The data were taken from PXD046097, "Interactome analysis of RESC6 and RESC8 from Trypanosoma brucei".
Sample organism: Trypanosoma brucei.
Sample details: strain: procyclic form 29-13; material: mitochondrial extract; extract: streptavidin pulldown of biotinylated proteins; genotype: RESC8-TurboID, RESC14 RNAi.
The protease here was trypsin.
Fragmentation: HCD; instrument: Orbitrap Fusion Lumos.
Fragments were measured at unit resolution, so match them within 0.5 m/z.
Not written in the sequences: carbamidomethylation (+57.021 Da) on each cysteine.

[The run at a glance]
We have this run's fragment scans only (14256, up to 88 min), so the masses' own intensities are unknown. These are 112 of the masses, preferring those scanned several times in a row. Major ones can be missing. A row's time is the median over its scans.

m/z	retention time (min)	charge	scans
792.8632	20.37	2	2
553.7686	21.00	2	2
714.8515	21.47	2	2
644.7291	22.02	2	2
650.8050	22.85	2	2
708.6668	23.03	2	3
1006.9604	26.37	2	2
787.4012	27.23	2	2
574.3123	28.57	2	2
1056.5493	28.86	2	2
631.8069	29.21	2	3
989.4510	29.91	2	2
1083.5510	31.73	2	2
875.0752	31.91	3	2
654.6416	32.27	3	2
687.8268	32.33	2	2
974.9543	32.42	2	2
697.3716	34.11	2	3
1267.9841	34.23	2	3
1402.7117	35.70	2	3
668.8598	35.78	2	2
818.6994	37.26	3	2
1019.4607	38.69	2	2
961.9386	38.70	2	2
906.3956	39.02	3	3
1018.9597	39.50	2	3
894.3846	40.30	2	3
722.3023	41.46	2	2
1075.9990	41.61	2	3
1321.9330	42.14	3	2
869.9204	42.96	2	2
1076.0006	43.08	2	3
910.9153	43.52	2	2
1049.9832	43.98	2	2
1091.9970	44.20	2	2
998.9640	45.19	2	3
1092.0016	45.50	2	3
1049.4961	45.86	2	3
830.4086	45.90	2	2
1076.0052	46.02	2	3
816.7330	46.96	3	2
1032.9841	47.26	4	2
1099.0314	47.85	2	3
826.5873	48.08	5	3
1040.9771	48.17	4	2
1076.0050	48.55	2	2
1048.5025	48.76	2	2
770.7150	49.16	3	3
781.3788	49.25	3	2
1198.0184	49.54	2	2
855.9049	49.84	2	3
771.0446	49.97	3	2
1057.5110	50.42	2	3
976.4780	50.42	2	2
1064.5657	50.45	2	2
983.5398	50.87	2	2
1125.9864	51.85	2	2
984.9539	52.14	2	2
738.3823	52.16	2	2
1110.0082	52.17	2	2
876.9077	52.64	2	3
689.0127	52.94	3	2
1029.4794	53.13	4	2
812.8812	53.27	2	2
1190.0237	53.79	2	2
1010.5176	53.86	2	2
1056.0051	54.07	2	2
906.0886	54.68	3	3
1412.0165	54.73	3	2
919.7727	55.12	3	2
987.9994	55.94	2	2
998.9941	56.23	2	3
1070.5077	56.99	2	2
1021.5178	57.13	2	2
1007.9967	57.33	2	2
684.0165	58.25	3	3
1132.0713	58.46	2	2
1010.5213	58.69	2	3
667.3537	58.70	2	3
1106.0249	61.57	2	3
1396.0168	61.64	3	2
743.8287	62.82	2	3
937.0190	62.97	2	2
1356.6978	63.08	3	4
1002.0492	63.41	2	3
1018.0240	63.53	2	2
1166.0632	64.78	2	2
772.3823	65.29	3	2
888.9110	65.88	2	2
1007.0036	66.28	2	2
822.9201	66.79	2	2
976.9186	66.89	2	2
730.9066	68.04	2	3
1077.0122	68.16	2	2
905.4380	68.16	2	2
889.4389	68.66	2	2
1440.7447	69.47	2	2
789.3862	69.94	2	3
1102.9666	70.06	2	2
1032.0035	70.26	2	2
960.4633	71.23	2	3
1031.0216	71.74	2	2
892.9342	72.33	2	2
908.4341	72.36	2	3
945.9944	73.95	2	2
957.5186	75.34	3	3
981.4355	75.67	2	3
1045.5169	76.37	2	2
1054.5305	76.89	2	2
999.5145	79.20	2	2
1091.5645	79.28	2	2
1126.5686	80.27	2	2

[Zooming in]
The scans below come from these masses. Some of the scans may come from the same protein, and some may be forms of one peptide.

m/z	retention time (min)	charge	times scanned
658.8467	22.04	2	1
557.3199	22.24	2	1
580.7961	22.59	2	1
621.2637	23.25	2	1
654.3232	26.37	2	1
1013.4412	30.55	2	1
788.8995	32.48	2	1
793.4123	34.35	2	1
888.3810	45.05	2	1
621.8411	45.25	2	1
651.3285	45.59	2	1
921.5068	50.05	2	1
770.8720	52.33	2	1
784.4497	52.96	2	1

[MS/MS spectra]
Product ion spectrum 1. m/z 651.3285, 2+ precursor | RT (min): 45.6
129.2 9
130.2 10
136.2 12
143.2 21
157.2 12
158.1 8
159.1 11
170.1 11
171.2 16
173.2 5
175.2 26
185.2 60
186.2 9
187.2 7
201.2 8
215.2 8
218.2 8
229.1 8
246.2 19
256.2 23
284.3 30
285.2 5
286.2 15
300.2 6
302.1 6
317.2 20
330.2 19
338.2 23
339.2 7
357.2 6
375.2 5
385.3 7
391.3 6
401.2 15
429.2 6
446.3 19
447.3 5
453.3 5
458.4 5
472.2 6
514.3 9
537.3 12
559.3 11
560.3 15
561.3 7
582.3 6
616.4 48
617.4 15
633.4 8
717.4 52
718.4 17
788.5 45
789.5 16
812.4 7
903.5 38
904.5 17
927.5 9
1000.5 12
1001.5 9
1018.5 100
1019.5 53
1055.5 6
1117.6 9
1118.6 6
Peptide candidates:
#1 (+42.01)-AAVDDATGLEAAR | secure
From: 73 kDa paraflagellar rod protein (PFRC, Q26789)
Marked peaks: a2 or y1-H2O = 157.2, y1 = 175.2, b2 = 185.2, y2-NH3 = 229.1, y2 = 246.2, a3 = 256.2, b3 = 284.3, y3-NH3 = 300.2, y3 = 317.2, y4-NH3 = 429.2, y4 = 446.3, y4 isotope = 447.3, b5 = 514.3, y5 = 559.3, y6 = 616.4, y6 isotope = 617.4, y7 = 717.4, y7 isotope = 718.4, y8 = 788.5, y8 isotope = 789.5, y9 = 903.5, y9 isotope = 904.5, y10-H2O = 1000.5, y10 = 1018.5, y10 isotope = 1019.5, y11 = 1117.6, y11 isotope = 1118.6

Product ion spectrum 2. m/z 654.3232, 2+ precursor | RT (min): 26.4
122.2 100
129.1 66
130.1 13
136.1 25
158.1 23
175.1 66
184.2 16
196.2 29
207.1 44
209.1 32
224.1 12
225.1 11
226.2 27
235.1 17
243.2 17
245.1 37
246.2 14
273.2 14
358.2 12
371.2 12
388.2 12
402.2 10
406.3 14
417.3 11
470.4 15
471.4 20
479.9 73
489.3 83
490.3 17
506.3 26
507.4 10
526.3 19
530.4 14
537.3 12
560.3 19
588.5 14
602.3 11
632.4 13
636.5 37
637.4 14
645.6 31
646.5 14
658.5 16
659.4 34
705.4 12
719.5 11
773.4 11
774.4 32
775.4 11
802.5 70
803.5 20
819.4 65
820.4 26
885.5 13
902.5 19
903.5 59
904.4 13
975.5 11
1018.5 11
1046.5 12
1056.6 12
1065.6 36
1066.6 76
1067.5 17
Peptide candidates:
#1 SFDRPTDVGASR | secure
From: Phosphatidylinositol-4-phosphate 5-kinase related (TB927.1.740, Q4GZE4)
Marked peaks: y1-NH3 = 158.1, y1 = 175.1, a2 = 207.1, b2 = 235.1, y2-NH3 = 245.1, y9++ = 479.9, y5 = 489.3, y5 isotope = 490.3, b4 = 506.3, b4 isotope = 507.4, y10++ = 537.3, prec-H2O++ = 645.6, y7 = 705.4, y8 = 802.5, y8 isotope = 803.5, b7 = 819.4, b7 isotope = 820.4, b9 = 975.5, a10 = 1018.5, b10 = 1046.5

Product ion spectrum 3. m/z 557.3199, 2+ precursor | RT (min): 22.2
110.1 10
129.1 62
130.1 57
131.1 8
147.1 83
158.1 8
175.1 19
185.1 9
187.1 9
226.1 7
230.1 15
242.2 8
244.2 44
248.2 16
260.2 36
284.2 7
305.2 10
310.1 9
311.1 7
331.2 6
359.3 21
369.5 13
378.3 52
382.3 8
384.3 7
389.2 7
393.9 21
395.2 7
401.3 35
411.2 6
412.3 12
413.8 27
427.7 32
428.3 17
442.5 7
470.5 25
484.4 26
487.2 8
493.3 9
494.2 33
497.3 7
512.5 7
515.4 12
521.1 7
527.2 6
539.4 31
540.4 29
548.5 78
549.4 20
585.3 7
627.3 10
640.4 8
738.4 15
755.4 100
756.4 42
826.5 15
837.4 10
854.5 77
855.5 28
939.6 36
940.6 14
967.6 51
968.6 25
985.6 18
Peptide candidates:
#1 KPREEDVLK | secure
From: Chaperone protein DNAJ, putative (Tb07.15M23.340, Q57Y63)
Marked peaks: y1-H2O = 129.1, y1 = 147.1, b2 = 226.1, y2-H2O = 242.2, y2 = 260.2, y3 = 359.3, b6++ = 378.3, b3 = 382.3, b7++ = 427.7, b8++ or y8-H2O++ = 484.4, y8++ or b4-H2O = 493.3, prec-H2O++ = 548.5, y5-H2O = 585.3, b5 = 640.4, b6-NH3 = 738.4, b6 = 755.4, b6 isotope = 756.4, b7-NH3 = 837.4, b7 = 854.5, b7 isotope = 855.5, b8 = 967.6, b8 isotope = 968.6, y8 = 985.6

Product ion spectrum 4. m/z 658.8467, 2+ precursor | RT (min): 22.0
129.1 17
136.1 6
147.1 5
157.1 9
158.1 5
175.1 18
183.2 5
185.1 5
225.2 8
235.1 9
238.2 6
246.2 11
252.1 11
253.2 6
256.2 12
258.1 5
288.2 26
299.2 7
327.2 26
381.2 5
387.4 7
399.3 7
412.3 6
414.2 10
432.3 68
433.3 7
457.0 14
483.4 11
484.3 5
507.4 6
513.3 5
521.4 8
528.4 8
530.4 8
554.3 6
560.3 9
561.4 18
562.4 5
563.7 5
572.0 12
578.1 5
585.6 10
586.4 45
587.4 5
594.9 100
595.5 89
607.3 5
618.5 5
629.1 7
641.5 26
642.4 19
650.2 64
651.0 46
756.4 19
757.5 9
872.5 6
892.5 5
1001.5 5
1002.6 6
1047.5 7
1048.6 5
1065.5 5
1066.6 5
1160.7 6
Peptide candidates:
#1 RIEEIDREEK | secure
From: 73 kDa paraflagellar rod protein (PFRC, Q26789)
Marked peaks: a1 or y1-H2O = 129.1, y1 = 147.1, b2-H2O = 252.1, y2-H2O = 258.1, b3-H2O = 381.2, b3 = 399.3, b7++ = 457.0, b8++ = 521.4, b4 = 528.4, y4 = 561.4, y4 isotope = 562.4, y9-H2O++ = 572.0, b5 = 641.5, prec-H2O++ = 650.2, b6 = 756.4, b6 isotope = 757.5, y8 = 1047.5, y8 isotope = 1048.6, y9 = 1160.7

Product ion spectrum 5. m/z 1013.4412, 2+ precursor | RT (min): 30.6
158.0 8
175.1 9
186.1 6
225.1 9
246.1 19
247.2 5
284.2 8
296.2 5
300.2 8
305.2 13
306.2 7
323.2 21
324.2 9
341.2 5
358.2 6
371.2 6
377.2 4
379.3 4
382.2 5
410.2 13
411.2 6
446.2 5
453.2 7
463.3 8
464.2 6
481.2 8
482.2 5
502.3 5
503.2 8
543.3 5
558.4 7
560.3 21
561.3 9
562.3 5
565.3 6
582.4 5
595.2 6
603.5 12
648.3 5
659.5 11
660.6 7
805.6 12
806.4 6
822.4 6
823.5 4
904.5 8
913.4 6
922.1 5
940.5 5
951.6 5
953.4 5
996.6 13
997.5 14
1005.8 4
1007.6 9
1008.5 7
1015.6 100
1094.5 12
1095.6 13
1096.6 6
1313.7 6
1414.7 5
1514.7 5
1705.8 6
Peptide candidates: not identified

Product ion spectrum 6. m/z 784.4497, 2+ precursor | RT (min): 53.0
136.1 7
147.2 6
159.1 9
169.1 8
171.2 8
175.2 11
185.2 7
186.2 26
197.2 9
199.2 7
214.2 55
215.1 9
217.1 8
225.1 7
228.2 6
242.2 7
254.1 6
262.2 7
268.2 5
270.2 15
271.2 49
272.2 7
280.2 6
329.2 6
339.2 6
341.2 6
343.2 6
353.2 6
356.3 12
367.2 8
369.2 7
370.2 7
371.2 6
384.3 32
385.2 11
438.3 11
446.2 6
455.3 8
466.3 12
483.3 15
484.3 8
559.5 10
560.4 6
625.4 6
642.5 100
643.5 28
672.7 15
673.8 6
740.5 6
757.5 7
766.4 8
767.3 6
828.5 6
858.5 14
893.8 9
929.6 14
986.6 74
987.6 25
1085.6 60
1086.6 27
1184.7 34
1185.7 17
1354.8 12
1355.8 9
Peptide candidates:
#1 NVGLVVGATDPVALSR | secure
From: Orotidine 5'-phosphate decarboxylase (Tb05.6E7.750, Q57U85)
Marked peaks: y1 = 175.2, a2 = 186.2, b2-NH3 = 197.2, b2 = 214.2, b3-NH3 = 254.1, y2 = 262.2, b3 = 271.2, a4 = 356.3, b4-NH3 = 367.2, b4 = 384.3, b4 isotope = 385.2, y4 = 446.2, a5 = 455.3, b5-NH3 = 466.3, b5 = 483.3, y6-NH3 = 625.4, y6 = 642.5, y6 isotope = 643.5, y7-NH3 = 740.5, y7 = 757.5, y8 = 858.5, y9 = 929.6, y10 = 986.6, y10 isotope = 987.6, y11 = 1085.6, y11 isotope = 1086.6, y12 = 1184.7, y12 isotope = 1185.7, y14 = 1354.8, y14 isotope = 1355.8

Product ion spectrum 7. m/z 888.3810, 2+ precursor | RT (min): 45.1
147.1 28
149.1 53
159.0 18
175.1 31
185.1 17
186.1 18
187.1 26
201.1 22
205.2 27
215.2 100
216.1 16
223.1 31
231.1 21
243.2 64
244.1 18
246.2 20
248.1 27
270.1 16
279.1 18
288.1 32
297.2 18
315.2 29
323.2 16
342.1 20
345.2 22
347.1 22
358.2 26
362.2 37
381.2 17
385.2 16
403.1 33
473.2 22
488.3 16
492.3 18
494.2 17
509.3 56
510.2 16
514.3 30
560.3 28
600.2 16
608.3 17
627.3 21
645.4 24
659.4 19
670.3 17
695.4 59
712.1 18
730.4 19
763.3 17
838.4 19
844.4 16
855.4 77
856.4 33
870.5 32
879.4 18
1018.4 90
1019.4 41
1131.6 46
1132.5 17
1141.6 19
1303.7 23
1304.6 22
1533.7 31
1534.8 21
Peptide candidates:
#1 LEDDGDLYCGEFNTK | secure
From: Phosphatidylinositol-4-phosphate 5-kinase related (TB927.1.740, Q4GZE4)
Marked peaks: y1 = 147.1, a2 = 215.2, y2-NH3 = 231.1, b2 = 243.2, y2 = 248.1, y3-NH3 = 345.2, b3 = 358.2, y3 = 362.2, b4 = 473.2, y4-NH3 = 492.3, y4 = 509.3, y4 isotope = 510.2, b6-H2O = 627.3, b6 = 645.4, y6 = 695.4, a7 = 730.4, y7-NH3 = 838.4, y7 = 855.4, y7 isotope = 856.4, prec-H2O++ = 879.4, y8 = 1018.4, y8 isotope = 1019.4, y9 = 1131.6, y9 isotope = 1132.5, y11 = 1303.7, y11 isotope = 1304.6, y13 = 1533.7, y13 isotope = 1534.8

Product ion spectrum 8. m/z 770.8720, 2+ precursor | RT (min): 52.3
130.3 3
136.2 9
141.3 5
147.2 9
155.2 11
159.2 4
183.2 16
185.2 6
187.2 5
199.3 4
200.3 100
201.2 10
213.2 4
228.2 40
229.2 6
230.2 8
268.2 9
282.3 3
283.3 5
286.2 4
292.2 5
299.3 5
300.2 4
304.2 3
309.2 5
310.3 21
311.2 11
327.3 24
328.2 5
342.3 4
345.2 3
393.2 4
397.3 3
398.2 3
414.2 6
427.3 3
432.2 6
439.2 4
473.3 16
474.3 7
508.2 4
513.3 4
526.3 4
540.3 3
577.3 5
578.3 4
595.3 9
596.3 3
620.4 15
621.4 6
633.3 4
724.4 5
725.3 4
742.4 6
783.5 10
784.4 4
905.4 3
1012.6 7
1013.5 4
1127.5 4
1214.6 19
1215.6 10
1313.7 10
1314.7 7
Peptide candidates:
#1 NLVSDTQYFYYK | secure
From: Chaperone protein DNAJ, putative (Tb07.15M23.340, Q57Y63)
Marked peaks: Imm-Y = 136.2, y1 = 147.2, a2 = 200.3, b2 = 228.2, y2-H2O = 292.2, a3 = 299.3, b3-H2O = 309.2, y2 or b3-NH3 = 310.3, b3 = 327.3, b4-NH3 = 397.3, b4 = 414.2, y3 = 473.3, y3 isotope = 474.3, y4 = 620.4, y4 isotope = 621.4, y5 = 783.5, y5 isotope = 784.4, y7 = 1012.6, y7 isotope = 1013.5, y8 = 1127.5, y9 = 1214.6, y9 isotope = 1215.6, y10 = 1313.7, y10 isotope = 1314.7

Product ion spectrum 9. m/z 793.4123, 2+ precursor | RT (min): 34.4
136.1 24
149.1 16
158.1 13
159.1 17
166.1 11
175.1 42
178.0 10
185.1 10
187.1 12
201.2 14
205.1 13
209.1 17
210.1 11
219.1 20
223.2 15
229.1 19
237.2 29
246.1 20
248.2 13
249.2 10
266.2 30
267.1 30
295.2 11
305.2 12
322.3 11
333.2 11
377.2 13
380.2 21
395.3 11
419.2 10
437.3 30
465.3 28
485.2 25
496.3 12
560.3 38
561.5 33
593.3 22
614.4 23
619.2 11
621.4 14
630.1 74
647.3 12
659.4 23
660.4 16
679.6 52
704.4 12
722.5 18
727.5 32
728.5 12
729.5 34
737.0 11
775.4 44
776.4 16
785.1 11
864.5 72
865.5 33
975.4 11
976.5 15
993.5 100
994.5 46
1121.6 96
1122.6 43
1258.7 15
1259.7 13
Peptide candidates:
#1 LDVHKEHLEYFR | secure
From: 73 kDa paraflagellar rod protein (PFRC, Q26789)
Marked peaks: Imm-Y = 136.1, y1-NH3 = 158.1, y1 = 175.1, a2 = 201.2, b2 = 229.1, y2 = 322.3, a4 = 437.3, b4 = 465.3, y3 = 485.2, b5 = 593.3, y4 = 614.4, y9++ = 630.1, y10++ = 679.6, b6-H2O = 704.4, b6 = 722.5, y5 = 727.5, y5 isotope = 728.5, y11++ = 737.0, y6 = 864.5, y6 isotope = 865.5, y7-NH3 = 976.5, y7 = 993.5, y7 isotope = 994.5, y8 = 1121.6, y8 isotope = 1122.6, y9 = 1258.7, y9 isotope = 1259.7

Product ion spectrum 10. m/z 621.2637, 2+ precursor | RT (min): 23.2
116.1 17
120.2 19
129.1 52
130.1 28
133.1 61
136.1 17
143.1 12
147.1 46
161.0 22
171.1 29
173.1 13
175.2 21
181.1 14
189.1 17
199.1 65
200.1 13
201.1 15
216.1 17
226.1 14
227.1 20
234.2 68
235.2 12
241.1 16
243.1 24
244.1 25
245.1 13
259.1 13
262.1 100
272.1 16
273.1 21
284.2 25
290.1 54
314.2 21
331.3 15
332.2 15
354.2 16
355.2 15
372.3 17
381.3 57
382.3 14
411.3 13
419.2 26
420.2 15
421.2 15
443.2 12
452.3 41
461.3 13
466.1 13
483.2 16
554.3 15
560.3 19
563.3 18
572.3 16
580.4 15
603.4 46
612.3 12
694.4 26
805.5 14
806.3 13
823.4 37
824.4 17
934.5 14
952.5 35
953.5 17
Peptide candidates:
#1 CEEENQAFSK | secure
From: 73 kDa paraflagellar rod protein (PFRC, Q26789)
Marked peaks: Imm-F = 120.2, y1-H2O = 129.1, a1 = 133.1, y1 = 147.1, y2-H2O = 216.1, y2 = 234.2, a2 = 262.1, b2-H2O = 272.1, b2 = 290.1, y3 = 381.3, y3 isotope = 382.3, b3 = 419.2, y4 = 452.3, y5-NH3 = 563.3, y5 = 580.4, prec-H2O++ = 612.3, y6 = 694.4, y7 = 823.4, y7 isotope = 824.4, y8-H2O = 934.5, y8 = 952.5, y8 isotope = 953.5

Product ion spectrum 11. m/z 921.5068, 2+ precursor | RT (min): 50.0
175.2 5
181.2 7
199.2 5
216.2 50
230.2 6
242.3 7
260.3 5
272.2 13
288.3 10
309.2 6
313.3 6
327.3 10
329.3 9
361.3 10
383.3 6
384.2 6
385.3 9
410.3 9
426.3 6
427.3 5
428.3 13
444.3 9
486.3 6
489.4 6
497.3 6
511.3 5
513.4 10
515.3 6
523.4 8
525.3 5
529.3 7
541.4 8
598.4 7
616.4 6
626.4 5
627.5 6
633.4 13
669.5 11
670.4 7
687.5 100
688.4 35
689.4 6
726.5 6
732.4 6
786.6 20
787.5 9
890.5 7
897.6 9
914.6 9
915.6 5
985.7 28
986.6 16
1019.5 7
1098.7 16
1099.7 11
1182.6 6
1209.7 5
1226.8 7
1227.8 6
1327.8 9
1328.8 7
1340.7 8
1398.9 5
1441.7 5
Peptide candidates:
#1 SQLDATQLAQVPTQTLK | secure
From: 73 kDa paraflagellar rod protein (PFRC, Q26789)
Marked peaks: b2-NH3 = 199.2, b2 = 216.2, y2-H2O = 242.3, y2 = 260.3, b3 = 329.3, y3 = 361.3, b4-H2O = 426.3, b4 = 444.3, y4 = 489.4, b5-H2O = 497.3, b5 = 515.3, b6-H2O = 598.4, b6 = 616.4, y6-H2O = 669.5, y6 = 687.5, y6 isotope = 688.4, b7-H2O = 726.5, y7 = 786.6, y7 isotope = 787.5, y8-NH3 = 897.6, y8 = 914.6, y8 isotope = 915.6, y9 = 985.7, y9 isotope = 986.6, y10 = 1098.7, y10 isotope = 1099.7, y11-NH3 = 1209.7, y11 = 1226.8, y11 isotope = 1227.8, y12 = 1327.8, y12 isotope = 1328.8, y13 = 1398.9

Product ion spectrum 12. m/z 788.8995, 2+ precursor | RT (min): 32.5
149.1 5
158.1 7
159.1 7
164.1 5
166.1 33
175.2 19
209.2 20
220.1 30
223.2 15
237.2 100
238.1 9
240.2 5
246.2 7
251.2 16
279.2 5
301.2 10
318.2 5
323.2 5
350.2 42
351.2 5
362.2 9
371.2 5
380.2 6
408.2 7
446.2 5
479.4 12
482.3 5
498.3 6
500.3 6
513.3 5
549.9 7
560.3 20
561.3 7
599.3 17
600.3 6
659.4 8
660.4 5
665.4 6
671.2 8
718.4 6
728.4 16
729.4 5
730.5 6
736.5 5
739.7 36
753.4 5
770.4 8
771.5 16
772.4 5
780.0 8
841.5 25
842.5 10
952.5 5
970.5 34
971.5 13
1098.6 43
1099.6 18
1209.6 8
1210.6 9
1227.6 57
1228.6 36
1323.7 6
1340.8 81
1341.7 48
Peptide candidates:
#1 VHLEKEIETYCR | secure
Marked peaks: y1-NH3 = 158.1, y1 = 175.2, a2 = 209.2, b2 = 237.2, y2-NH3 = 318.2, b3 = 350.2, b3 isotope = 351.2, b4 = 479.4, y3 = 498.3, y8++ = 549.9, y4 = 599.3, y4 isotope = 600.3, b6-H2O = 718.4, y5 = 728.4, y5 isotope = 729.4, b6 = 736.5, y11++ = 739.7, prec-H2O++ = 780.0, y6 = 841.5, y6 isotope = 842.5, y7-H2O = 952.5, y7 = 970.5, y7 isotope = 971.5, y8 = 1098.6, y8 isotope = 1099.6, y9-H2O = 1209.6, y9-NH3 = 1210.6, y9 = 1227.6, y9 isotope = 1228.6, y10-NH3 = 1323.7, y10 = 1340.8, y10 isotope = 1341.7

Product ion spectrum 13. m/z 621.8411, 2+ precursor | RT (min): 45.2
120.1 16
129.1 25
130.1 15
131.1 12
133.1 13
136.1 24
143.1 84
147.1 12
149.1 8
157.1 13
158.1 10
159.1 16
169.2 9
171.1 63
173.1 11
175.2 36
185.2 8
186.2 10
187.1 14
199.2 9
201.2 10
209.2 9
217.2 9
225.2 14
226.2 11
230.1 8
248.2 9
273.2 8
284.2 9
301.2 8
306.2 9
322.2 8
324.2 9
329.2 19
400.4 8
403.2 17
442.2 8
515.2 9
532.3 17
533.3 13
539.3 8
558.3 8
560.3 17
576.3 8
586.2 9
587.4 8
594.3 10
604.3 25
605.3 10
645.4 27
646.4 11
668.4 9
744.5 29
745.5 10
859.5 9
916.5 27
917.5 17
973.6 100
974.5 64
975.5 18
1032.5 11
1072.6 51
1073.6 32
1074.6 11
Peptide candidates:
#1 AVVGGDVLEVER | secure
From: Paraflagellar rod component, putative (Tb11.01.5100, Q382I7)
Marked peaks: a2 = 143.1, y1-H2O = 157.1, b2 = 171.1, y1 = 175.2, y3 = 403.2, y4 = 532.3, y5 = 645.4, y5 isotope = 646.4, y6 = 744.5, y6 isotope = 745.5, y7 = 859.5, y8 = 916.5, y8 isotope = 917.5, y9 = 973.6, y9 isotope = 974.5, y10 = 1072.6, y10 isotope = 1073.6

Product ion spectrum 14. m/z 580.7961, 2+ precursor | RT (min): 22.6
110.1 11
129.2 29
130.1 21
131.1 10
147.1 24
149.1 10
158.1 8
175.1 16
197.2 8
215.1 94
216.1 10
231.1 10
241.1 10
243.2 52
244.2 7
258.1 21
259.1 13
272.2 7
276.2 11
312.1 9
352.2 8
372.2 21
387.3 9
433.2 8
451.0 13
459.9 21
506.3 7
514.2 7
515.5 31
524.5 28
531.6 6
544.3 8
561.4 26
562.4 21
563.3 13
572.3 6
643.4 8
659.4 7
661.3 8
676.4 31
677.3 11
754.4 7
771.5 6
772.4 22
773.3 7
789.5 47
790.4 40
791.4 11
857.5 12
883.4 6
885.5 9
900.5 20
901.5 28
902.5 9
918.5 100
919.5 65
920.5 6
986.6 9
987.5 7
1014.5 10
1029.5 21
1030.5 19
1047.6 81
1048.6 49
Compared with scan 4, the neutral mass is about 156.10 Da lighter. Recurring here: scan 4's y1, y4 and y8. Moved by the same mass: that scan's b3 to 243.2 (b2 here), b4 to 372.2 (b3 here).
Peptide candidates:
#1 IEEIDREEK | secure
From: 73 kDa paraflagellar rod protein (PFRC, Q26789)
Marked peaks: y1-H2O = 129.2, y1 = 147.1, a2 = 215.1, b2 = 243.2, y2-H2O = 258.1, y4-H2O++ = 272.2, y2 = 276.2, b3 = 372.2, y3-H2O = 387.3, y7++ = 459.9, y8++ = 524.5, y4-NH3 = 544.3, y4 = 561.4, y5-NH3 = 659.4, y5 = 676.4, y5 isotope = 677.3, y6-H2O = 771.5, y6-NH3 = 772.4, y6-NH3 isotope = 773.3, y6 = 789.5, a7 = 857.5, b7 = 885.5, y7-H2O = 900.5, y7-NH3 = 901.5, y7-NH3 isotope = 902.5, y7 = 918.5, y7 isotope = 919.5, b8 = 1014.5, y8-H2O = 1029.5, y8 = 1047.6, y8 isotope = 1048.6

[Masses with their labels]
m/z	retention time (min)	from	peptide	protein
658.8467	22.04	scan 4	RIEEIDREEK	PFRC
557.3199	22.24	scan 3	KPREEDVLK	Tb07.15M23.340
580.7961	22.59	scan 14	IEEIDREEK	PFRC
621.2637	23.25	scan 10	CEEENQAFSK	PFRC
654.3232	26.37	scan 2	SFDRPTDVGASR	TB927.1.740
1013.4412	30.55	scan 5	not assigned	-
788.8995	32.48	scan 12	VHLEKEIETYCR	-
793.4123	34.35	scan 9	LDVHKEHLEYFR	PFRC
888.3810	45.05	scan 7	LEDDGDLYCGEFNTK	TB927.1.740
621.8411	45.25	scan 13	AVVGGDVLEVER	Paraflagellar rod component, putative (Q382I7)
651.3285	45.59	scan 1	(+42.01)-AAVDDATGLEAAR	PFRC
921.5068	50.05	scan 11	SQLDATQLAQVPTQTLK	PFRC
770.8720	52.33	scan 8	NLVSDTQYFYYK	Tb07.15M23.340
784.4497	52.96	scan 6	NVGLVVGATDPVALSR	Tb05.6E7.750

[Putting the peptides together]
- Scans 1, 4, 9, 10, 11 and 14: 6 peptides of 73 kDa paraflagellar rod protein (PFRC, Q26789). These scans cover residues 2-14, 149-165, 241-250, 347-356 and 419-430 of its 595 residues.
- Scans 2 and 7: 2 peptides of Phosphatidylinositol-4-phosphate 5-kinase related (TB927.1.740, Q4GZE4). These scans cover residues 62-76 and 408-419 of its 435 residues.
- Scans 3 and 8: 2 peptides of Chaperone protein DNAJ, putative (Tb07.15M23.340, Q57Y63). These scans cover residues 45-53 and 141-152 of its 257 residues.